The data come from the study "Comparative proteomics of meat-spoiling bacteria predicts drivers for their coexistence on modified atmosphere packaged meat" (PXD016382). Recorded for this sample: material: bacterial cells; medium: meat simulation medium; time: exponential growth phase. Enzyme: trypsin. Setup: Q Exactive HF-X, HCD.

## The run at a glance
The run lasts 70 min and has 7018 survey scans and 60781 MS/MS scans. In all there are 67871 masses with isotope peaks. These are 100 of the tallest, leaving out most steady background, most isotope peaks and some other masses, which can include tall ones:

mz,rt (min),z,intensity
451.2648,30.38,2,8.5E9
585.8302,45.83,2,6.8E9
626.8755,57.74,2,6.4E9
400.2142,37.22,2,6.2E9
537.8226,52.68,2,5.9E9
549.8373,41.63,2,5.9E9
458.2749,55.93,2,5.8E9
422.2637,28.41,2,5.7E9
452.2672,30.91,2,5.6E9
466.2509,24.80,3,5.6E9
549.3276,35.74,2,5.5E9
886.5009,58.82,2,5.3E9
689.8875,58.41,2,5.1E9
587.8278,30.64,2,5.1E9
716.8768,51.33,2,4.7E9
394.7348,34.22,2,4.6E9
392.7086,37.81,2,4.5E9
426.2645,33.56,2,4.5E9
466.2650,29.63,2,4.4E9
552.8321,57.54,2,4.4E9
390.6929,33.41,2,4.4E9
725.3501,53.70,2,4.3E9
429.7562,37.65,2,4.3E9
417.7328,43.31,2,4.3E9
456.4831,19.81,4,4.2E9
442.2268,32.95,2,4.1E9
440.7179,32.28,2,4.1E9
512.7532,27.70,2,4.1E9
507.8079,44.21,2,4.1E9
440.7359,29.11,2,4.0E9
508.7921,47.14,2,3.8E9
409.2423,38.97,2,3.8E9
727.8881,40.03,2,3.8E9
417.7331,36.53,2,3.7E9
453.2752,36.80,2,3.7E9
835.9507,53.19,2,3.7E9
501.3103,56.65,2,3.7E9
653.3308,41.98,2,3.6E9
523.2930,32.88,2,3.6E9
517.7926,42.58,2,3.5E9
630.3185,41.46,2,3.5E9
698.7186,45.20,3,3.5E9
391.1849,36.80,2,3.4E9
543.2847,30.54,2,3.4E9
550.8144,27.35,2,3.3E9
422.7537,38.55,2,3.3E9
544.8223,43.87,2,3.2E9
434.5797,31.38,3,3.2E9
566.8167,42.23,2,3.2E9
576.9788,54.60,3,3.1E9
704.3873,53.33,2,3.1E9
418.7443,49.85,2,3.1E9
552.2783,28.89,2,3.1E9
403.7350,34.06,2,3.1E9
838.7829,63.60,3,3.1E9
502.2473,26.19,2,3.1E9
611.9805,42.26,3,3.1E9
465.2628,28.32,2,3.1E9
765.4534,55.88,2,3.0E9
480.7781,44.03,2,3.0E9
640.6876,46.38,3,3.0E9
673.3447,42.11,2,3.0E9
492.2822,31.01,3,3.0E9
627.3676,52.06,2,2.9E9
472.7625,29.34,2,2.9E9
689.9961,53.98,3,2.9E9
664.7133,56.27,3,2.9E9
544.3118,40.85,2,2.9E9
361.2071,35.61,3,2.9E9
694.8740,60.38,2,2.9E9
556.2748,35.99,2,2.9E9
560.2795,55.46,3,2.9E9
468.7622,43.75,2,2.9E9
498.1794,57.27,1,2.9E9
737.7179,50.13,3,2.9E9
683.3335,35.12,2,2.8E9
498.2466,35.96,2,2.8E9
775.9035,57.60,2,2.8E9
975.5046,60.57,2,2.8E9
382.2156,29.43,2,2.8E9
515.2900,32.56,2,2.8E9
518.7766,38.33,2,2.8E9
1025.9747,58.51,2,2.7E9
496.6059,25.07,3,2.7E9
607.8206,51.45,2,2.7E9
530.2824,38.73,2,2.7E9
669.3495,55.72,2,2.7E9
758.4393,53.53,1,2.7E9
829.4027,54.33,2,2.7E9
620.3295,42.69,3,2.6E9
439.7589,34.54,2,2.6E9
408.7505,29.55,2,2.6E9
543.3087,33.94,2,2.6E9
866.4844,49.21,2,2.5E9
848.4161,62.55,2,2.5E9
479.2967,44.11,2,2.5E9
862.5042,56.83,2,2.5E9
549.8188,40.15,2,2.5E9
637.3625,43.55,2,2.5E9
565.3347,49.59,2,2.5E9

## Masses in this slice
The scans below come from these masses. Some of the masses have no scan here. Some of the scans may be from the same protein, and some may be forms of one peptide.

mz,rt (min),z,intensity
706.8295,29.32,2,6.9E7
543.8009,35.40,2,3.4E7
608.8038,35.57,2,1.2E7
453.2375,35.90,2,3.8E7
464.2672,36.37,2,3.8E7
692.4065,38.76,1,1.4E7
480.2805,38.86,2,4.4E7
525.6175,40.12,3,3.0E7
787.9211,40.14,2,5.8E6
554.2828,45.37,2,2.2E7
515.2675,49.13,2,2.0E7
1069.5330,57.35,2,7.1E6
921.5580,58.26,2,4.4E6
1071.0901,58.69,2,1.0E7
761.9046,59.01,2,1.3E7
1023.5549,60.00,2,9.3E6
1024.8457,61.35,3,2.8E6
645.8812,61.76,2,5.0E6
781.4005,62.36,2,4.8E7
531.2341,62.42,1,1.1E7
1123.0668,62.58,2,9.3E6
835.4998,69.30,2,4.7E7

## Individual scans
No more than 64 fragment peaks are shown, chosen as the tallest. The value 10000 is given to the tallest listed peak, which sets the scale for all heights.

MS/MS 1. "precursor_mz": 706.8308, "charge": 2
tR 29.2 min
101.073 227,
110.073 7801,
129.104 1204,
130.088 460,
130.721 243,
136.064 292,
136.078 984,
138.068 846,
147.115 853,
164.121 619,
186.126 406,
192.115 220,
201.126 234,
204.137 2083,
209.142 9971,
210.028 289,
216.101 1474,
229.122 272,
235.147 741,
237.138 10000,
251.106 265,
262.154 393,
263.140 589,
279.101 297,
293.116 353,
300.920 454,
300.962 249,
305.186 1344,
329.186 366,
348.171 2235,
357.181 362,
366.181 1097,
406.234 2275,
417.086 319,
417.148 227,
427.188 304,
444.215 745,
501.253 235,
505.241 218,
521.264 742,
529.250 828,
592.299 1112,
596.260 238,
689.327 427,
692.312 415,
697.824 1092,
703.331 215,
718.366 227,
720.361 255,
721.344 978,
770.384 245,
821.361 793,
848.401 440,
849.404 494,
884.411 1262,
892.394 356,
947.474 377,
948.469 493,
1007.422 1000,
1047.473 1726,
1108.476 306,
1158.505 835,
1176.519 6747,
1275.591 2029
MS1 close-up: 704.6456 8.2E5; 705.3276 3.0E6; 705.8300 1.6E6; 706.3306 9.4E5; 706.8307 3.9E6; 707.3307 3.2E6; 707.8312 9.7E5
Possible peptides:
1. HVEYYEADTTGK (confidence 0.99)
From: Acyl-ACP thioesterase (KII88_08785, A0AB35G1A9)
Annotation: 110.073 (immonium H), 129.104 (y1-H2O), 130.088 (y1-NH3), 136.078 (immonium Y), 147.115 (y1), 186.126 (y2-H2O), 201.126 (int(VE-CO)), 204.137 (y2), 209.142 (a2), 229.122 (int(VE)), 237.138 (b2), 293.116 (int(EY)), 305.186 (y3), 348.171 (b3-H2O), 366.181 (b3), 406.234 (y4), 501.253 (a4), 521.264 (y5), 529.250 (b4), 592.299 (y6), 596.260 (b10-H2O++), 692.312 (b5), 697.824 (precursor-H2O++), 703.331 (y7-H2O), 721.344 (y7), 821.361 (b6), 884.411 (y8), 892.394 (b7), 1007.422 (b8), 1047.473 (y9), 1108.476 (b9), 1158.505 (y10-H2O), 1176.519 (y10), 1275.591 (y11)

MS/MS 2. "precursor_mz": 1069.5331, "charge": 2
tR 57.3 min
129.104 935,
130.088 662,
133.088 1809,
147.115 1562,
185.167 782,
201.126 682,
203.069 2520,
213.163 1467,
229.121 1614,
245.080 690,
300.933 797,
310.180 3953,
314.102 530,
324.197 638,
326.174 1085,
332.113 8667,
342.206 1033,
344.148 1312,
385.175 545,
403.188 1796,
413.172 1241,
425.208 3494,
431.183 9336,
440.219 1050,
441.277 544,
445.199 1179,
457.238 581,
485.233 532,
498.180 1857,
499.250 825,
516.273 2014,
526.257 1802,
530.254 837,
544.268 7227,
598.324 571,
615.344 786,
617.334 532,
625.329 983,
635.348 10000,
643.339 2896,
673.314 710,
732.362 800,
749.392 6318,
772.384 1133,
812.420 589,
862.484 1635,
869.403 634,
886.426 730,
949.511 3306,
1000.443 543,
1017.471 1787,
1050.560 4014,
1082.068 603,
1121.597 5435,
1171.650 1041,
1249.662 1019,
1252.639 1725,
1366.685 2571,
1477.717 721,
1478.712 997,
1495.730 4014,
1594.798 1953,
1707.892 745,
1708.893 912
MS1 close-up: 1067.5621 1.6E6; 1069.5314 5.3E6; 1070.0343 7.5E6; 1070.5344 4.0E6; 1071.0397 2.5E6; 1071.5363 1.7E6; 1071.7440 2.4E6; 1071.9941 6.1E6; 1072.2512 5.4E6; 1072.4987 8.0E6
Possible peptides:
1. SDEVLVENMATSINPIDYK (confidence 0.99)
From: NADP-dependent oxidoreductase (KIJ07_01170, A0ABS7V0Y9)
Annotation: 129.104 (y1-H2O), 130.088 (y1-NH3), 147.115 (y1), 185.167 (int(VL-CO)), 201.126 (int(SI)), 203.069 (b2), 213.163 (int(VL)), 229.121 (int(EV)), 245.080 (int(DE)), 310.180 (y2), 314.102 (b3-H2O), 324.197 (int(EVL-H2O)), 326.174 (int(PID)), 332.113 (b3), 342.206 (int(EVL)), 344.148 (int(DEV)), 403.188 (a4), 413.172 (b4-H2O), 425.208 (y3), 431.183 (b4), 440.219 (int(NPID)), 441.277 (int(EVLV)), 457.238 (int(DEVL)), 516.273 (a5), 526.257 (b5-H2O), 544.268 (b5), 615.344 (a6), 617.334 (y5-H2O), 625.329 (b6-H2O), 635.348 (y5), 643.339 (b6), 732.362 (y6-NH3), 749.392 (y6), 772.384 (b7), 862.484 (y7), 869.403 (b8-NH3), 886.426 (b8), 949.511 (y8), 1000.443 (b9-NH3), 1017.471 (b9), 1050.560 (y9), 1121.597 (y10), 1252.639 (y11), 1366.685 (y12), 1477.717 (y13-H2O), 1478.712 (y13-NH3), 1495.730 (y13), 1594.798 (y14), 1707.892 (y15), 1708.893 (y15 isotope)

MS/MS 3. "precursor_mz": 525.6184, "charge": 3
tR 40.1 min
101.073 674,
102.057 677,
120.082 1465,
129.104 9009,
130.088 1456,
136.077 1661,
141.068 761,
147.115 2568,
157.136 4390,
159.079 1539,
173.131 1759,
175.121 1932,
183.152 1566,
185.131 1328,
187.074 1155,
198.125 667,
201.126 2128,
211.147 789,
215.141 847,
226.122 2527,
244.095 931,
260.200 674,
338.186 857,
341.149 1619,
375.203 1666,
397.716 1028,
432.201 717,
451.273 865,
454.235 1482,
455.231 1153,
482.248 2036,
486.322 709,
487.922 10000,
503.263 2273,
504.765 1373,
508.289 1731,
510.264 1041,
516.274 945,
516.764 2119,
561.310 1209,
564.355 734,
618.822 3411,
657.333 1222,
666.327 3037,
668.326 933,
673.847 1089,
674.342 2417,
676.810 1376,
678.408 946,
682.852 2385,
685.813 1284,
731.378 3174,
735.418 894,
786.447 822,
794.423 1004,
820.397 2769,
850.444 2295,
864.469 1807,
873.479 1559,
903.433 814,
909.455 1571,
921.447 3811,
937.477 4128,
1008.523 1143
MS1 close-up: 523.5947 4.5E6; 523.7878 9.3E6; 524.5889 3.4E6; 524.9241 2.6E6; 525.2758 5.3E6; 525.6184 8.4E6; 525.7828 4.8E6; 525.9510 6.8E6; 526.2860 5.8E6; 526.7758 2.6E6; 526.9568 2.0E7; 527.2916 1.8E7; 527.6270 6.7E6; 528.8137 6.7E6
Possible peptides:
1. LPQDIVDKYQAER (confidence 0.99)
From: Acyl-ACP thioesterase (KII88_08785, A0AB35G1A9)
Annotation: 101.073 (immonium Q), 102.057 (immonium E), 136.077 (immonium Y), 175.121 (y1), 183.152 (a2), 211.147 (b2), 341.149 (int(PQD)), 375.203 (y3), 397.716 (y6++), 454.235 (b4), 455.231 (y7++), 487.922 (y12+++), 503.263 (y4), 504.765 (y8++), 561.310 (y9++), 618.822 (y10++), 666.327 (y5), 673.847 (y11-H2O++), 674.342 (y11-NH3++), 682.852 (y11++), 731.378 (y12++), 794.423 (y6), 909.455 (y7), 1008.523 (y8)
Likely interfering peptide: ISDNLTM[Oxidation]LK (2+, m/z 525.78): 147.115 (y1), 201.126 (b2), 260.200 (y2), 508.289 (y4), 735.418 (y6), 850.444 (y7), 937.477 (y8)

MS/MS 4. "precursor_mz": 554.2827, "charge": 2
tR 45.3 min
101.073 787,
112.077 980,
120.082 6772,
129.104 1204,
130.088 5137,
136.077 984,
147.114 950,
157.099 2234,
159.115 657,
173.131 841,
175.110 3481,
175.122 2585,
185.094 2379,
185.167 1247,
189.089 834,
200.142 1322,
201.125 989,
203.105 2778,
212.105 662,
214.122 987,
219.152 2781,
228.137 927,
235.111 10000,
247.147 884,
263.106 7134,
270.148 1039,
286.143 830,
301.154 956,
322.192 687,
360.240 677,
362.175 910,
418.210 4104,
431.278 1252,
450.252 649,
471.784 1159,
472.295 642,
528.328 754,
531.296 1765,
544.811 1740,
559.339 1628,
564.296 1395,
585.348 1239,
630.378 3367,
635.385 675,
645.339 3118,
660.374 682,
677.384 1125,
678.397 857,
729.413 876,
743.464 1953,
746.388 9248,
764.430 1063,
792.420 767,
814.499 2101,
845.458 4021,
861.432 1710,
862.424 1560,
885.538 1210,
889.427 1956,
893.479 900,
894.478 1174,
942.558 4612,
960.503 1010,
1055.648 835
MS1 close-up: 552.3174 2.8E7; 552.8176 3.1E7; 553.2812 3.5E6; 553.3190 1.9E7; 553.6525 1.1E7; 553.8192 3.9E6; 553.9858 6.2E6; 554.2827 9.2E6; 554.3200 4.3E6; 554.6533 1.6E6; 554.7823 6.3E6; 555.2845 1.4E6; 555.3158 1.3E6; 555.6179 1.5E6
Possible peptides:
1. DFVTNLGADR (confidence 0.99)
From: NADP-dependent oxidoreductase (KIJ07_01170, A0ABS7V0Y9)
Annotation: 120.082 (immonium F), 175.122 (y1), 235.111 (a2), 263.106 (b2), 362.175 (b3), 418.210 (y4), 531.296 (y5), 645.339 (y6), 746.388 (y7), 845.458 (y8)

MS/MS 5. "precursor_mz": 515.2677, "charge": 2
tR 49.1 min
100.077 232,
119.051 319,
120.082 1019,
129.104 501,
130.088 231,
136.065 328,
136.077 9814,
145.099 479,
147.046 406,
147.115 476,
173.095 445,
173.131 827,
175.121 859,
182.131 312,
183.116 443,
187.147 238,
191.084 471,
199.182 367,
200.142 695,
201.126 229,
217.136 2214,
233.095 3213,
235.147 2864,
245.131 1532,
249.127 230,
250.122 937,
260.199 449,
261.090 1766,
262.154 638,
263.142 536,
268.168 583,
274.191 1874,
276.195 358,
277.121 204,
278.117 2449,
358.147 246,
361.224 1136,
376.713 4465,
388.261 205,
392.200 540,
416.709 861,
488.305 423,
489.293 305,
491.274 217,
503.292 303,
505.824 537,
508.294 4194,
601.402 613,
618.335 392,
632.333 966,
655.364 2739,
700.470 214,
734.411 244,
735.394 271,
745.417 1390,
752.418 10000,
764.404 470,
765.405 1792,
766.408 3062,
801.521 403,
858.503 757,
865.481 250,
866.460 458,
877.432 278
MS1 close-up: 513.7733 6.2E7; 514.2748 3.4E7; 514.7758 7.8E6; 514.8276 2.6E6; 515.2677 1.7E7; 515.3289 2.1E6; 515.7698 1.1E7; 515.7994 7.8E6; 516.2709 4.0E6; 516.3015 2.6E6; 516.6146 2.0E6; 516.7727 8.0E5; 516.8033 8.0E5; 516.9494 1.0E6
Possible peptides:
1. YNPFFVSR (confidence 0.99)
From: Acyl-ACP thioesterase (KII88_08785, A0AB35G1A9)
Annotation: 120.082 (immonium F), 136.077 (immonium Y), 175.121 (y1), 217.136 (int(PF-CO)), 245.131 (int(PF)), 250.122 (a2), 261.090 (b2-NH3), 262.154 (y2), 278.117 (b2), 358.147 (b3-NH3), 361.224 (y3), 376.713 (y6++), 392.200 (int(PFF)), 491.274 (int(PFFV)), 508.294 (y4), 655.364 (y5), 734.411 (y6-H2O), 735.394 (y6-NH3), 752.418 (y6), 866.460 (y7)

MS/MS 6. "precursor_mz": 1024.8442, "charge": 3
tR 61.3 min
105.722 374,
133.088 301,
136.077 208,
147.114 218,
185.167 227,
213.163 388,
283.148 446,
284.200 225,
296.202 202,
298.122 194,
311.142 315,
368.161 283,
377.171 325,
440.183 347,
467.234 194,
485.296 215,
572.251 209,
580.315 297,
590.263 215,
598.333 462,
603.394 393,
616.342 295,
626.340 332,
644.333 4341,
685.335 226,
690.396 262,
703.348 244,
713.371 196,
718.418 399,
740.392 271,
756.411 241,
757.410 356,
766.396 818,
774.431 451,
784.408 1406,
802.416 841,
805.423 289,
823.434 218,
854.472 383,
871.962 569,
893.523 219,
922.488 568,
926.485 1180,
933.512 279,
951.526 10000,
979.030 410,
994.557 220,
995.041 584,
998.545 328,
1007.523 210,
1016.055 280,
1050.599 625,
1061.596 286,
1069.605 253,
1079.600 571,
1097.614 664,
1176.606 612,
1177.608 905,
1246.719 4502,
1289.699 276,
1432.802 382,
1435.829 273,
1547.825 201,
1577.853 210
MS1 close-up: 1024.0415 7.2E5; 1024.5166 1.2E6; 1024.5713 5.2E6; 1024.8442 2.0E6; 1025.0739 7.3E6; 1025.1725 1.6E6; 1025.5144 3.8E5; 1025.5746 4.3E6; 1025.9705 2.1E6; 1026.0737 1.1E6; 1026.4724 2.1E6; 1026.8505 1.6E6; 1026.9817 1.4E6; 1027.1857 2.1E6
Possible peptides:
1. YFEWM[Oxidation]QDVITPEFLSTHEVTDINLK as its M+1 isotope (confidence 0.75)
2. YFEW[Oxidation]MQDVITPEFLSTHEVTDINLK as its M+1 isotope (confidence 0.15)
These differ only in where the modification sits.
From: Acyl-ACP thioesterase (KII88_08785, A0AB35G1A9)
Annotation (best match): 136.077 (immonium Y), 147.114 (y1), 283.148 (a2), 311.142 (b2), 440.183 (b3), 823.434 (y14++), 871.962 (y15++), 922.488 (y16++), 979.030 (y17++)

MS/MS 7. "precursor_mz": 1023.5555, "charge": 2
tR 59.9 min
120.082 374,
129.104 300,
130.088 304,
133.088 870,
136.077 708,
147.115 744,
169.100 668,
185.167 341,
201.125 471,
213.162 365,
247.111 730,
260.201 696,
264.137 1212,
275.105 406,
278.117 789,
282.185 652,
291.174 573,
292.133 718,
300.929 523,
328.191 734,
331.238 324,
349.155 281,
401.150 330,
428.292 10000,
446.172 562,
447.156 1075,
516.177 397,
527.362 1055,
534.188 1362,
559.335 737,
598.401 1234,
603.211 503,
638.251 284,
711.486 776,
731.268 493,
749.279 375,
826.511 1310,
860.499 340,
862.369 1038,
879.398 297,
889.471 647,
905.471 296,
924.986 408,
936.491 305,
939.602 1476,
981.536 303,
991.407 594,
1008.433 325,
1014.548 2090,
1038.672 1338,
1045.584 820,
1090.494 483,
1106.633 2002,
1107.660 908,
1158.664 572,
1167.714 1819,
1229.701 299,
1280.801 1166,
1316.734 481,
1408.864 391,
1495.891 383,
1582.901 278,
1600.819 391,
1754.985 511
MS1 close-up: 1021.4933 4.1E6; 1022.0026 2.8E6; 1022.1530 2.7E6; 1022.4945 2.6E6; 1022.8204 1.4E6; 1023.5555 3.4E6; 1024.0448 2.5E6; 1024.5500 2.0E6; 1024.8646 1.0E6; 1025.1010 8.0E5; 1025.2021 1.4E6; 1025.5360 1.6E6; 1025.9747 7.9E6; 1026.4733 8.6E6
Possible peptides:
1. QYGDSSQLEVIDIAVPAIK (confidence 0.99)
From: NADP-dependent oxidoreductase (KIJ07_01170, A0ABS7V0Y9)
Annotation: 129.104 (y1-H2O), 130.088 (y1-NH3), 136.077 (immonium Y), 147.115 (y1), 169.100 (int(PA)), 185.167 (int(VI-CO)), 213.162 (int(VI)), 260.201 (y2), 264.137 (a2), 275.105 (b2-NH3), 282.185 (int(PAI)), 292.133 (b2), 328.191 (int(VID)), 331.238 (y3), 349.155 (b3), 428.292 (y4), 446.172 (b4-H2O), 447.156 (b4-NH3), 527.362 (y5), 534.188 (b5-NH3), 598.401 (y6), 638.251 (b6), 711.486 (y7), 749.279 (b7-NH3), 826.511 (y8), 862.369 (b8-NH3), 879.398 (b8), 939.602 (y9), 991.407 (b9-NH3), 1008.433 (b9), 1014.548 (precursor-H2O++), 1038.672 (y10), 1090.494 (b10-NH3), 1167.714 (y11), 1280.801 (y12), 1408.864 (y13), 1495.891 (y14), 1600.819 (b15-H2O), 1754.985 (y17)

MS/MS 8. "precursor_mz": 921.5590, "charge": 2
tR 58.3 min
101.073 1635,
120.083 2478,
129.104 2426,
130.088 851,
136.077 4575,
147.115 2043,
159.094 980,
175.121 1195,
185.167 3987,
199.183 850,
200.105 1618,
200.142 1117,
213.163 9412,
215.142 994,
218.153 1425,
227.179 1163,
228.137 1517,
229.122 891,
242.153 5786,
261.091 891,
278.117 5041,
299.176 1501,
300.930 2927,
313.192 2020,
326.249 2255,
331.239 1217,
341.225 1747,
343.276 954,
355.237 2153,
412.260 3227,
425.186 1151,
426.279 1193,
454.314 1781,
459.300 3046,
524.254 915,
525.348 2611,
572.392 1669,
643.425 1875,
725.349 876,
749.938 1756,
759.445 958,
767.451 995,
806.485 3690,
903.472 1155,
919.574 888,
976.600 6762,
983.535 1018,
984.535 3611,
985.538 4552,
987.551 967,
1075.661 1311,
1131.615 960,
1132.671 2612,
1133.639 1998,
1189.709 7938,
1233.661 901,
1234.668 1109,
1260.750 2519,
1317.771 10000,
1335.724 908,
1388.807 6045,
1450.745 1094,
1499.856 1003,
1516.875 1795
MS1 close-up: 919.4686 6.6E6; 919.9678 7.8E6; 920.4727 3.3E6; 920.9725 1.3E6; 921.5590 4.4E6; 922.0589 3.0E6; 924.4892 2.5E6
Possible peptides:
1. VLIQAGAGGVGIYAIQLAK (confidence 0.99)
From: NADP-dependent oxidoreductase (KIJ07_01170, A0ABS7V0Y9)
Annotation: 101.073 (immonium Q), 129.104 (y1-H2O), 130.088 (y1-NH3), 136.077 (immonium Y), 147.115 (y1), 185.167 (a2), 199.183 (int(LI-CO)), 200.105 (int(QA)), 200.142 (y2-H2O), 213.163 (b2), 218.153 (y2), 227.179 (int(LI)), 242.153 (int(IQ)), 313.192 (int(IQA)), 326.249 (b3), 331.239 (y3), 355.237 (int(LIQ)), 426.279 (int(LIQA)), 454.314 (b4), 459.300 (y4), 525.348 (b5), 572.392 (y5), 643.425 (y6), 767.451 (b9), 806.485 (y7), 919.574 (y8), 976.600 (y9), 1075.661 (y10), 1189.709 (y12), 1260.750 (y13), 1317.771 (y14), 1388.807 (y15), 1499.856 (y16-NH3), 1516.875 (y16)

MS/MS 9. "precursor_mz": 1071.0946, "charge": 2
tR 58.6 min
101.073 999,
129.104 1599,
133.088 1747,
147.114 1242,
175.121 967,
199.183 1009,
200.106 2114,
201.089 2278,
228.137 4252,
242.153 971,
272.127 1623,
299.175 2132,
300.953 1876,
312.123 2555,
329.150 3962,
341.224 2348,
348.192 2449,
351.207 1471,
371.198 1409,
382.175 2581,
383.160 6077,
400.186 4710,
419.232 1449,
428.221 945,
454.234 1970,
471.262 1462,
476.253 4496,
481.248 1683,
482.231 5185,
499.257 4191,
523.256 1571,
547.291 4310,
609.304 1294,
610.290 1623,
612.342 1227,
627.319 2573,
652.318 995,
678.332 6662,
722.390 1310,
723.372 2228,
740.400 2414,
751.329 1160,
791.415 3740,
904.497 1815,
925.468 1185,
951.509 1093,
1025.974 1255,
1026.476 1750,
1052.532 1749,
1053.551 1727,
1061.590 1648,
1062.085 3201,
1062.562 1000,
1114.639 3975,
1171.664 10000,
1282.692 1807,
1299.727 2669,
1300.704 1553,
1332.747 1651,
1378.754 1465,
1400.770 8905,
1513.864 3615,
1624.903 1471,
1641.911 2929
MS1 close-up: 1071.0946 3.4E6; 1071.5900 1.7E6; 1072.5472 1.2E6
Possible peptides:
1. QAEAVQITQGPLLIMAGAGSGK as its M+1 isotope (confidence 0.90)
From: ATP-dependent DNA helicase (pcrA, A0AB35FZY1)
Annotation: 101.073 (a1), 129.104 (y1-H2O), 147.114 (y1), 200.106 (b2), 201.089 (int(AE)), 228.137 (int(VQ)), 242.153 (int(QI)), 272.127 (int(AEA)), 299.175 (int(AVQ)), 312.123 (b3-NH3), 329.150 (b3), 341.224 (int(VQI)), 348.192 (y4), 371.198 (int(AEAV)), 382.175 (b4-H2O), 383.160 (b4-NH3), 400.186 (b4), 419.232 (y5), 428.221 (int(EAVQ)), 471.262 (a5), 476.253 (y6), 481.248 (b5-H2O), 482.231 (b5-NH3), 499.257 (b5), 547.291 (y7), 609.304 (b6-H2O), 610.290 (b6-NH3), 627.319 (b6), 678.332 (y8), 722.390 (b7-H2O), 723.372 (b7-NH3), 740.400 (b7), 791.415 (y9), 904.497 (y10), 951.509 (b9-H2O), 1061.590 (precursor-H2O++), 1062.085 (precursor-NH3++), 1114.639 (y12), 1171.664 (y13), 1282.692 (y14-NH3), 1299.727 (y14), 1332.747 (b13-NH3), 1400.770 (y15), 1513.864 (y16), 1624.903 (y17-NH3), 1641.911 (y17)

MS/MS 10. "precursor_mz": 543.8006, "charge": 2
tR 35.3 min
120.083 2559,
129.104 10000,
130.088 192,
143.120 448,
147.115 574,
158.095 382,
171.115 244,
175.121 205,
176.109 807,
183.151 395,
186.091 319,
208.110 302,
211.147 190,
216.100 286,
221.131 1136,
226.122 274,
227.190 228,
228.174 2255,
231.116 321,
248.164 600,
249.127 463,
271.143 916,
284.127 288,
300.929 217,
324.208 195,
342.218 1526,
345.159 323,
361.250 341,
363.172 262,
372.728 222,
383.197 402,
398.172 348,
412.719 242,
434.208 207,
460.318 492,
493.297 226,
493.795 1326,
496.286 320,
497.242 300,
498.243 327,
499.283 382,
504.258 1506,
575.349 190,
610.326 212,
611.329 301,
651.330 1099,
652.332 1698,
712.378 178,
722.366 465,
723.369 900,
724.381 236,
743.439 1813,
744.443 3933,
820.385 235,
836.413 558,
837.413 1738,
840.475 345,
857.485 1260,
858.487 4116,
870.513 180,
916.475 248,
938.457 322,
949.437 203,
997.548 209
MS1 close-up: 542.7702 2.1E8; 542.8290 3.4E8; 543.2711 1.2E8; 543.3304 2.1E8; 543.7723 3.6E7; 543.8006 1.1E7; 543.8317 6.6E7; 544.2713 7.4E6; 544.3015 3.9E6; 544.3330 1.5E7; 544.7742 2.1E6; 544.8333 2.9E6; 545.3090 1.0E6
Possible peptides: no peptide assigned

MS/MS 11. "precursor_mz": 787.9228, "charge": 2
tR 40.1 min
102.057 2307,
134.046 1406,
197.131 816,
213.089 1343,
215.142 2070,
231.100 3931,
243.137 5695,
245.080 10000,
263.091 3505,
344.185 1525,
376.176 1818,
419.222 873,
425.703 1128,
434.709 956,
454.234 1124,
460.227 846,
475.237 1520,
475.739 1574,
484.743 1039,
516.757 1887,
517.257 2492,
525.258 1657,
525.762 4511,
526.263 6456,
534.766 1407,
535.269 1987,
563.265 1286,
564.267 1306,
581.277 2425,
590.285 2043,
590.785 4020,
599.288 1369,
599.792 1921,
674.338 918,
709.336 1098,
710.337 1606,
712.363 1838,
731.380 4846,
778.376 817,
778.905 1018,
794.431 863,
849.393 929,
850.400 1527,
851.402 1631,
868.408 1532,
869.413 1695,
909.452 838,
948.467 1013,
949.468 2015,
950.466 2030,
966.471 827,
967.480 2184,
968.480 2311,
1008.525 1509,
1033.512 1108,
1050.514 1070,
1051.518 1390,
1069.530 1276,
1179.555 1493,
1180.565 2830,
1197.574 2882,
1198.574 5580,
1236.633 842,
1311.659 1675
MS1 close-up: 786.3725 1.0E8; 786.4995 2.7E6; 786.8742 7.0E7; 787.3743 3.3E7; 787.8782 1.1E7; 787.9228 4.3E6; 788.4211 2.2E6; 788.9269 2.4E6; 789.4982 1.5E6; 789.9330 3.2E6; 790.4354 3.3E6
Same neutral mass as scan 3, at another charge and at about the same time. Recurring here: that scan's b4, y6, y7, y8 and y12++.
Possible peptides:
1. LPQDIVDKYQAER (confidence 0.90)
From: Acyl-ACP thioesterase (KII88_08785, A0AB35G1A9)
Annotation: 102.057 (immonium E), 454.234 (b4), 674.338 (y11-NH3++), 731.380 (y12++), 778.905 (precursor-H2O++), 794.431 (y6), 909.452 (y7), 1008.525 (y8), 1236.633 (y10)
Likely interfering peptide: EGGHTVGAGTVTEIED (2+, m/z 786.37): 134.046 (y1), 263.091 (y2), 376.176 (y3), 581.277 (b6), 709.336 (b8), 966.471 (b11)

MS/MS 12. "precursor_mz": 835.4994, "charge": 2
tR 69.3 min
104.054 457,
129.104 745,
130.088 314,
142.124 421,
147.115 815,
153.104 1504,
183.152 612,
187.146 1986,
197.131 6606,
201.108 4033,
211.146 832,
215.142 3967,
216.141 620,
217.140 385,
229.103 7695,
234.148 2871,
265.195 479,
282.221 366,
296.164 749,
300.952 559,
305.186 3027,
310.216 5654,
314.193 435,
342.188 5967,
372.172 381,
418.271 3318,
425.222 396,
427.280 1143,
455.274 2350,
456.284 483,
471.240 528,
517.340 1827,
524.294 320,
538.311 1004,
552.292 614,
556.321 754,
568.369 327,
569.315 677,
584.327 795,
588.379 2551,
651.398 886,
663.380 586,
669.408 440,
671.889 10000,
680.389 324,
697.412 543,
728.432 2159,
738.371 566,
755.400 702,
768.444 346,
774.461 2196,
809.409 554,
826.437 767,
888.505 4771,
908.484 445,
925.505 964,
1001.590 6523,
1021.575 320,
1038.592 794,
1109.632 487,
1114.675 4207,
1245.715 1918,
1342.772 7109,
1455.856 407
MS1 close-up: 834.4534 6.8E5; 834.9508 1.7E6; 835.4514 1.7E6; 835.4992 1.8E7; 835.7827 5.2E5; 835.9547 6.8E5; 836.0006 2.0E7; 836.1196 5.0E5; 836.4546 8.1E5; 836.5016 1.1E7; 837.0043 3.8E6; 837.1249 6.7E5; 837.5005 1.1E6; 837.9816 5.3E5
Possible peptides:
1. LTLPMILNWAVLASK (confidence 0.99)
From: Acyl-ACP thioesterase (KII88_08785, A0AB35G1A9)
Annotation: 104.054 (immonium M), 129.104 (y1-H2O), 130.088 (y1-NH3), 147.115 (y1), 183.152 (int(LP-CO)), 187.146 (a2), 197.131 (b2-H2O), 201.108 (int(PM-CO)), 211.146 (int(LP)), 215.142 (b2), 229.103 (int(PM)), 234.148 (y2), 305.186 (y3), 310.216 (b3-H2O), 342.188 (int(LPM)), 372.172 (int(NWA)), 418.271 (y4), 455.274 (int(LPMI)), 471.240 (int(NWAV)), 517.340 (y5), 538.311 (b5-H2O), 556.321 (b5), 569.315 (int(PMILN)), 588.379 (y6), 651.398 (b6-H2O), 663.380 (y12-NH3++), 669.408 (b6), 671.889 (y12++), 728.432 (y13++), 755.400 (int(PMILNW)), 774.461 (y7), 888.505 (y8), 1001.590 (y9), 1114.675 (y10), 1245.715 (y11), 1342.772 (y12), 1455.856 (y13)

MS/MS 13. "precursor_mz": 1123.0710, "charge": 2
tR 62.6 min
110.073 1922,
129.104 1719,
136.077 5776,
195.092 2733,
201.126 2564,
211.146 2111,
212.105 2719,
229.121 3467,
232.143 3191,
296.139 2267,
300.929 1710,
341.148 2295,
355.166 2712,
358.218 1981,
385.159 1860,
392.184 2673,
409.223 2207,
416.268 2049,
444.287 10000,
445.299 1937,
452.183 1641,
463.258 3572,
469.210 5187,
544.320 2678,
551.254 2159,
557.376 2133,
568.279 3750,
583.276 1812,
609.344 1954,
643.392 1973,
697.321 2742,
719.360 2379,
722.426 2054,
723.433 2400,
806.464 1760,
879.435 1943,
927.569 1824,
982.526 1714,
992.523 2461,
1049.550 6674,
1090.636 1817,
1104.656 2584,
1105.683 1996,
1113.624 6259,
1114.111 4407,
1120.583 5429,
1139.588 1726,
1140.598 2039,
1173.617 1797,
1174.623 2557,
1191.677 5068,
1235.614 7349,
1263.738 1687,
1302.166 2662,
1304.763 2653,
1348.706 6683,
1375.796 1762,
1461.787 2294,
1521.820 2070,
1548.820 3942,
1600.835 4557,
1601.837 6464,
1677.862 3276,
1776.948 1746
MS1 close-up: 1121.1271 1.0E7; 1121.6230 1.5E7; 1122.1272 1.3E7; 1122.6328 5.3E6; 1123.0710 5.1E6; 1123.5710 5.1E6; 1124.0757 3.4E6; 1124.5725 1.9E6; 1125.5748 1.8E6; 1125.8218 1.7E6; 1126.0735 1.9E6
Possible peptides: no reliable match

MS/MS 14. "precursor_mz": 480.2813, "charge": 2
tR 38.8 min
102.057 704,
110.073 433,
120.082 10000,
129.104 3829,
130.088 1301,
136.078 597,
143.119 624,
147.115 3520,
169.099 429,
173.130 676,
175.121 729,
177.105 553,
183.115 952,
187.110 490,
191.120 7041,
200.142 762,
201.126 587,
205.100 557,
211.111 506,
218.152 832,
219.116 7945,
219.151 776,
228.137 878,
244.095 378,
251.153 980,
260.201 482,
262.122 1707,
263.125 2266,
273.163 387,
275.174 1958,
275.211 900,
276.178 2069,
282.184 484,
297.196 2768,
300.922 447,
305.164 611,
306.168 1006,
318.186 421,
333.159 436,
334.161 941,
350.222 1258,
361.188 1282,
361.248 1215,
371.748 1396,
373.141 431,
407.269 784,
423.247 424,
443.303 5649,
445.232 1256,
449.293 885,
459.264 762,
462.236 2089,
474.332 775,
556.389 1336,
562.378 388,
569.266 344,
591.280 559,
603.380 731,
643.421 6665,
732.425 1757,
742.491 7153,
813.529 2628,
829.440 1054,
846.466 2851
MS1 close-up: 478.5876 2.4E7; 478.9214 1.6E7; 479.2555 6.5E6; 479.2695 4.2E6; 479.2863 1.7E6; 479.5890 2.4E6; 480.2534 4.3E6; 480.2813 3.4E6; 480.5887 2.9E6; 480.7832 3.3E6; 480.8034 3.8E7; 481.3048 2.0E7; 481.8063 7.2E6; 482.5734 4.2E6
Possible peptides:
1. INEEITIK (confidence 0.90)
From: Acyl-ACP thioesterase (KII88_08785, A0AB35G1A9)
Annotation: 102.057 (immonium E), 129.104 (y1-H2O), 130.088 (y1-NH3), 147.115 (y1), 200.142 (a2), 211.111 (b2-NH3), 228.137 (b2), 260.201 (y2), 361.248 (y3), 474.332 (y4), 603.380 (y5), 732.425 (y6), 829.440 (y7-NH3), 846.466 (y7)
Likely interfering peptide: IHVVLGNDETGER (3+, m/z 480.25): 175.121 (y1), 251.153 (b2), 350.222 (b3), 361.188 (y3), 449.293 (b4), 462.236 (y4), 562.378 (b5), 591.280 (y5)

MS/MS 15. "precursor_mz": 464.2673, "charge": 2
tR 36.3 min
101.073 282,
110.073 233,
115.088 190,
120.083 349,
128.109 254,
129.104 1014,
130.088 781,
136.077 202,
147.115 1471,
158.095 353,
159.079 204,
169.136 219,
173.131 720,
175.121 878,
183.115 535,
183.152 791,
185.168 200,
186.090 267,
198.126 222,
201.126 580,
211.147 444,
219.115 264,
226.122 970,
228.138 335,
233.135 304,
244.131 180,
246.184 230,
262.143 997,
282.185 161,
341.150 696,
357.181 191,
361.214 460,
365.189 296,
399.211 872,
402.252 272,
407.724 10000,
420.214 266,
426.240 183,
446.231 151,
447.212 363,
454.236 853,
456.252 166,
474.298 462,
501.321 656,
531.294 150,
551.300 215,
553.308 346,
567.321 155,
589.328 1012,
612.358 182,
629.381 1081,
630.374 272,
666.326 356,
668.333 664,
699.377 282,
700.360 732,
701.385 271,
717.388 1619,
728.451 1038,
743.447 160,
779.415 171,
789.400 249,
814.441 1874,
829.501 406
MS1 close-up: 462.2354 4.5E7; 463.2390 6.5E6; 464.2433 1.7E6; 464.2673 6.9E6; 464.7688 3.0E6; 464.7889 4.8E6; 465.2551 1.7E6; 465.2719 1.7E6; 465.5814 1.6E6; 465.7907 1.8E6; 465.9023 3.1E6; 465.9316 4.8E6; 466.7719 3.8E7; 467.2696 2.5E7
Relative to scan 11, this peptide measures about 647.31 Da lighter. The peaks in common include that scan's b4. Moved by the same mass, divided by the ion's charge: that scan's y6 to 147.115 (y1 here), y7 to 262.143 (y2 here), y8 to 361.214 (y3 here), y10 to 589.328 (y5 here), y12++ to 407.724 (y7++ here).
Possible peptides:
1. LPQDIVDK (confidence 0.99)
From: Acyl-ACP thioesterase (KII88_08785, A0AB35G1A9)
Annotation: 101.073 (immonium Q), 129.104 (y1-H2O), 130.088 (y1-NH3), 147.115 (y1), 183.152 (a2), 198.126 (int(PQ-CO)), 211.147 (b2), 226.122 (int(PQ)), 244.131 (y2-H2O), 262.143 (y2), 341.150 (int(PQD)), 357.181 (int(QDI)), 361.214 (y3), 399.211 (y7-NH3++), 407.724 (y7++), 426.240 (a4), 454.236 (b4), 456.252 (int(QDIV)), 474.298 (y4), 553.308 (int(PQDIV)), 567.321 (b5), 589.328 (y5), 668.333 (int(PQDIVD)), 699.377 (y6-H2O), 700.360 (y6-NH3), 717.388 (y6), 814.441 (y7)
Likely interfering peptide: VTVQVQVR (2+, m/z 464.79): 175.121 (y1), 201.126 (b2), 402.252 (y3), 501.321 (y4), 629.381 (y5), 728.451 (y6), 829.501 (y7)

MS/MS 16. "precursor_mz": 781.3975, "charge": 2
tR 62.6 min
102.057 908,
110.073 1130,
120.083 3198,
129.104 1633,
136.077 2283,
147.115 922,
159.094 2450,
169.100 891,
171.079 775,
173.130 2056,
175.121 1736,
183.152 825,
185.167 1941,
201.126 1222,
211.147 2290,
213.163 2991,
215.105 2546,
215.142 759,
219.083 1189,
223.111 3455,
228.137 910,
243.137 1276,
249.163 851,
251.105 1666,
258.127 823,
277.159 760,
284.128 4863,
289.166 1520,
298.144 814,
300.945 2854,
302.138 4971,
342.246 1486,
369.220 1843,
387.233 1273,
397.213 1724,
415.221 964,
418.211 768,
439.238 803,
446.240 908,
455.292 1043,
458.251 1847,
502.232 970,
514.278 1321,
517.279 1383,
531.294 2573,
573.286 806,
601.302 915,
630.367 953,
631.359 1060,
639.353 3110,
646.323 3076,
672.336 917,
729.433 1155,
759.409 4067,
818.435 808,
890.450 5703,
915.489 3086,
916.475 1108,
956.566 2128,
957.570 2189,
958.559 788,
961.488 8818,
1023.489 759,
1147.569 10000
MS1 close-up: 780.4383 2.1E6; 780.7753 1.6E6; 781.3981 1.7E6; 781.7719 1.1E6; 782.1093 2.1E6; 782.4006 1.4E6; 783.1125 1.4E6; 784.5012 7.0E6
Possible peptides:
1. VDSIWAMIDIENR (confidence 0.99)
From: Acyl-ACP thioesterase (KII88_08785, A0AB35G1A9)
Annotation: 102.057 (immonium E), 159.094 (immonium W), 173.130 (int(SI-CO)), 175.121 (y1), 201.126 (int(SI)), 215.105 (b2), 215.142 (int(IE-CO)), 243.137 (int(IE)), 258.127 (int(WA)), 284.128 (b3-H2O), 289.166 (y2), 302.138 (b3), 397.213 (b4-H2O), 415.221 (b4), 418.211 (y3), 502.232 (int(DSIW)), 531.294 (y4), 601.302 (b5), 646.323 (y5), 672.336 (b6), 759.409 (y6), 890.450 (y7), 916.475 (b8), 961.488 (y8), 1147.569 (y9)
Likely interfering peptide: VIIEVTEAAEQTVGGIVLANNAK (3+, m/z 780.44): 147.115 (y1), 213.163 (b2), 446.240 (y4), 455.292 (b4), 517.279 (y5), 630.367 (y6), 729.433 (y7), 956.566 (y10)

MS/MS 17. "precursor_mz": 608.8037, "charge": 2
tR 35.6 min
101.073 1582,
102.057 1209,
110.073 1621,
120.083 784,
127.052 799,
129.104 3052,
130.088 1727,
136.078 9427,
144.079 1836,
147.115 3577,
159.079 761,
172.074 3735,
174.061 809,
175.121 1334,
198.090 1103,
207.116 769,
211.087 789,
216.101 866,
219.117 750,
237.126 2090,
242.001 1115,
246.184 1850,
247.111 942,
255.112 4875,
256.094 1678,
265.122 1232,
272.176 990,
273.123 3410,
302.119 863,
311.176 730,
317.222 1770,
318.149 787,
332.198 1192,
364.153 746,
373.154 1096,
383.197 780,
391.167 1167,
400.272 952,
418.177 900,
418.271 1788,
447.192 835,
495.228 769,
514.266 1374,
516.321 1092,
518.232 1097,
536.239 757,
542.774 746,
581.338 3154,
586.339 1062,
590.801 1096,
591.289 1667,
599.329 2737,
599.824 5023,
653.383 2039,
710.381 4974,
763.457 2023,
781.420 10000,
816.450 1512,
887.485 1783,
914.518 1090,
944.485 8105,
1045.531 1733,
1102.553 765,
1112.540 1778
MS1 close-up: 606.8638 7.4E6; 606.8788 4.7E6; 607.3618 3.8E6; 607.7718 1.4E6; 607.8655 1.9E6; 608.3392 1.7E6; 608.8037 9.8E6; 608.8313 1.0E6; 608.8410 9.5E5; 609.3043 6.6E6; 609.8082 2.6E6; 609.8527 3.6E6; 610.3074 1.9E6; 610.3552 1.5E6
Possible peptides:
1. NGTYAEYTAVK (confidence 0.99)
From: NADP-dependent oxidoreductase (KIJ07_01170, A0ABS7V0Y9)
Annotation: 102.057 (immonium E), 129.104 (y1-H2O), 130.088 (y1-NH3), 136.078 (immonium Y), 144.079 (a2), 147.115 (y1), 159.079 (int(GT)), 172.074 (b2), 237.126 (int(TY-CO)), 246.184 (y2), 247.111 (int(TY-H2O)), 255.112 (b3-H2O), 256.094 (b3-NH3), 265.122 (int(TY)), 273.123 (b3), 317.222 (y3), 364.153 (int(YAE)), 418.177 (b4-H2O), 418.271 (y4), 514.266 (y9-H2O++), 542.774 (y10-H2O++), 581.338 (y5), 710.381 (y6), 781.420 (y7), 944.485 (y8), 1045.531 (y9), 1102.553 (y10)

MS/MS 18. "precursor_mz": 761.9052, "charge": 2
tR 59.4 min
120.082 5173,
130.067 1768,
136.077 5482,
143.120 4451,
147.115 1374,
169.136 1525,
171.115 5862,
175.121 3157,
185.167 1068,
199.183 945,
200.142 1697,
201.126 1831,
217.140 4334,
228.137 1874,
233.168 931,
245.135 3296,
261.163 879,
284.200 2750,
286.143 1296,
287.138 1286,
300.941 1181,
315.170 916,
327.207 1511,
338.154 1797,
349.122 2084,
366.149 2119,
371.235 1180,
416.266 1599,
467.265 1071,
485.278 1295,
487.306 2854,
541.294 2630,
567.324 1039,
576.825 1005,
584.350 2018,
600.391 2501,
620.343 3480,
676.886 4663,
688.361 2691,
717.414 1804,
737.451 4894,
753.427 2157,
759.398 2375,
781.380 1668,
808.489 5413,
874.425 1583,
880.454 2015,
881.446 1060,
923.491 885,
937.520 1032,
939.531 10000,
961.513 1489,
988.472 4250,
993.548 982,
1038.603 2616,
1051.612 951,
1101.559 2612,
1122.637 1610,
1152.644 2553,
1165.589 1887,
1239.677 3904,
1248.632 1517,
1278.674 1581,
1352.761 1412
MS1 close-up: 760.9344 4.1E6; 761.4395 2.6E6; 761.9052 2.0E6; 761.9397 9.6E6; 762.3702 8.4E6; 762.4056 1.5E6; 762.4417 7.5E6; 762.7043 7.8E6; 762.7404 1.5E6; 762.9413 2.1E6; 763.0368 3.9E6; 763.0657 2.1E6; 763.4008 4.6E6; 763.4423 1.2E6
Possible peptides:
1. IMLGN[Deamidated]IVSAEAEFK (confidence 0.70)
From: Acyl-ACP thioesterase (KII88_08785, A0AB35G1A9), if the peptide is right
Annotation: 120.082 (immonium F), 147.115 (y1), 217.140 (a2), 245.135 (b2), 781.380 (y7), 880.454 (y8), 1165.589 (y11), 1278.674 (y12)

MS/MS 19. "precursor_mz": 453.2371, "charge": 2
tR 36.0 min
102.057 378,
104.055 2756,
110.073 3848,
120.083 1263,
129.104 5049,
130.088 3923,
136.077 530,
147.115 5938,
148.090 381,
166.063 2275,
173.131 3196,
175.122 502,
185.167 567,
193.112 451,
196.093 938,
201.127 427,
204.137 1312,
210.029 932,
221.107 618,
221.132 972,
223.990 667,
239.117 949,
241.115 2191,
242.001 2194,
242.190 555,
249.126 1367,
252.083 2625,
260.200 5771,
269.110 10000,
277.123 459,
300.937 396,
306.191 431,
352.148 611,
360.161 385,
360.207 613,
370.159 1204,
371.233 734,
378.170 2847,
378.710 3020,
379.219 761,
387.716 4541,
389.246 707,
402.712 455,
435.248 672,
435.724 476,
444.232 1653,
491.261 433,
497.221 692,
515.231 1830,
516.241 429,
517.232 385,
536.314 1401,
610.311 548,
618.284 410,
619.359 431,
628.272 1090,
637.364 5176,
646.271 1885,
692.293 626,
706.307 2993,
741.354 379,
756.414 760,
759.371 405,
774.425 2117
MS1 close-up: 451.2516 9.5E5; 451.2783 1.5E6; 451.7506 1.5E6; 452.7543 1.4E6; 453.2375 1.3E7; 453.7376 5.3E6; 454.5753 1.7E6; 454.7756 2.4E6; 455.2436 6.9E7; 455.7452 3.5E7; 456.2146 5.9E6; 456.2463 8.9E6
Possible peptides:
1. MHTFEIK (confidence 0.99)
From: Acyl-ACP thioesterase (KII88_08785, A0AB35G1A9)
Annotation: 102.057 (immonium E), 104.055 (immonium M), 110.073 (immonium H), 120.083 (immonium F), 129.104 (y1-H2O), 130.088 (y1-NH3), 147.115 (y1), 221.107 (int(HT-H2O)), 221.132 (int(TF-CO)), 239.117 (int(HT)), 241.115 (a2), 242.190 (y2-H2O), 249.126 (int(TF)), 260.200 (y2), 269.110 (b2), 277.123 (int(FE)), 352.148 (b3-H2O), 360.161 (int(TFE-H2O)), 370.159 (b3), 371.233 (y3-H2O), 378.170 (int(TFE)), 378.710 (y6-H2O++), 387.716 (y6++), 389.246 (y3), 444.232 (precursor-H2O++), 515.231 (int(HTFE)), 517.232 (b4), 536.314 (y4), 619.359 (y5-H2O), 637.364 (y5), 646.271 (b5), 741.354 (b6-H2O), 756.414 (y6-H2O), 774.425 (y6)

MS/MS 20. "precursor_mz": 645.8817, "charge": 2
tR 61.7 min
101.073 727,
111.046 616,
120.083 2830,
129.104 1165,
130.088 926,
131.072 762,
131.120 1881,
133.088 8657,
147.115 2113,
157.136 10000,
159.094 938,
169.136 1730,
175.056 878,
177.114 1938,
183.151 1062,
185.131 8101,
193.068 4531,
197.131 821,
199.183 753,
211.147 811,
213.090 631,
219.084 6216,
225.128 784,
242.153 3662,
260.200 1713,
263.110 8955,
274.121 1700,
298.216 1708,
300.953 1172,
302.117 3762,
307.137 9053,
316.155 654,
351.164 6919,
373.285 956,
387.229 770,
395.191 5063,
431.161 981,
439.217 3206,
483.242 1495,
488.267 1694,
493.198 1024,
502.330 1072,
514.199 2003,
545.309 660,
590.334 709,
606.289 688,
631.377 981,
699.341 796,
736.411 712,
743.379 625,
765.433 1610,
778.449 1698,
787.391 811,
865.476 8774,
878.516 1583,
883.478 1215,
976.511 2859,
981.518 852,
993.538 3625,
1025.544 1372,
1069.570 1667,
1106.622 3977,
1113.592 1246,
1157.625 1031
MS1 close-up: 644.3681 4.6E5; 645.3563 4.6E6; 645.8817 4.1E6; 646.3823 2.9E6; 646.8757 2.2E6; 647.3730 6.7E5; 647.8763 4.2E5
Possible peptides:
1. AILQSFEEILK (confidence 0.90)
From: Zinc-binding alcohol dehydrogenase family protein (KIJ12_06080, A0A9Q3XT34)
Annotation: 101.073 (immonium Q), 120.083 (immonium F), 129.104 (y1-H2O), 130.088 (y1-NH3), 147.115 (y1), 157.136 (a2), 185.131 (b2), 260.200 (y2), 298.216 (b3), 373.285 (y3), 488.267 (y8-H2O++), 493.198 (int(SFEE)), 502.330 (y4), 631.377 (y5), 778.449 (y6), 865.476 (y7), 976.511 (y8-NH3), 993.538 (y8), 1106.622 (y9)

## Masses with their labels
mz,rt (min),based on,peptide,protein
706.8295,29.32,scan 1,HVEYYEADTTGK,Acyl-ACP thioesterase (A0AB35G1A9)
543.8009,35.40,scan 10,unlabelled,-
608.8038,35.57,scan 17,NGTYAEYTAVK,NADP-dependent oxidoreductase (A0ABS7V0Y9)
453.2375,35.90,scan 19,MHTFEIK,Acyl-ACP thioesterase (A0AB35G1A9)
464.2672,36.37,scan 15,LPQDIVDK,Acyl-ACP thioesterase (A0AB35G1A9)
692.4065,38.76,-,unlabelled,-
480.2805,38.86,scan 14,INEEITIK,Acyl-ACP thioesterase (A0AB35G1A9)
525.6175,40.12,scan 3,LPQDIVDKYQAER,Acyl-ACP thioesterase (A0AB35G1A9)
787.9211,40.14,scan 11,LPQDIVDKYQAER,Acyl-ACP thioesterase (A0AB35G1A9)
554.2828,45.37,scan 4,DFVTNLGADR,NADP-dependent oxidoreductase (A0ABS7V0Y9)
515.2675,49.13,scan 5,YNPFFVSR,Acyl-ACP thioesterase (A0AB35G1A9)
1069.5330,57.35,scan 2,SDEVLVENMATSINPIDYK,NADP-dependent oxidoreductase (A0ABS7V0Y9)
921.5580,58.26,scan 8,VLIQAGAGGVGIYAIQLAK,NADP-dependent oxidoreductase (A0ABS7V0Y9)
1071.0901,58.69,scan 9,QAEAVQITQGPLLIMAGAGSGK as its M+1 isotope,pcrA
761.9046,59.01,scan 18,IMLGN[Deamidated]IVSAEAEFK (uncertain),"Acyl-ACP thioesterase (A0AB35G1A9), if the peptide is right"
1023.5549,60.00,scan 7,QYGDSSQLEVIDIAVPAIK,NADP-dependent oxidoreductase (A0ABS7V0Y9)
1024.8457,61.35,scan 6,YFEWM[Oxidation]QDVITPEFLSTHEVTDINLK as its M+1 isotope (site uncertain),Acyl-ACP thioesterase (A0AB35G1A9)
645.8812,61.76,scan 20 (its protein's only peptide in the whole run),AILQSFEEILK,Zinc-binding alcohol dehydrogenase family protein (A0A9Q3XT34) (rests on one peptide)
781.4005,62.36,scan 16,VDSIWAMIDIENR,Acyl-ACP thioesterase (A0AB35G1A9)
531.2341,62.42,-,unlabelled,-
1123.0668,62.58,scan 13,unlabelled,-
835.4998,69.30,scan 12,LTLPMILNWAVLASK,Acyl-ACP thioesterase (A0AB35G1A9)

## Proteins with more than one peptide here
- Scans 1, 3, 5, 6, 11, 12, 14, 15, 16 and 19: 9 peptides of Acyl-ACP thioesterase (KII88_08785, A0AB35G1A9). These scans cover residues 1-7, 9-35, 70-77, 83-90, 105-117, 122-134 and 176-200 of its 245 residues. Scan 18 may belong here too.
- Scans 2, 4, 7, 8 and 17: 5 peptides of NADP-dependent oxidoreductase (KIJ07_01170, A0ABS7V0Y9). These scans cover residues 8-45, 99-109, 150-168 and 184-193 of its 318 residues.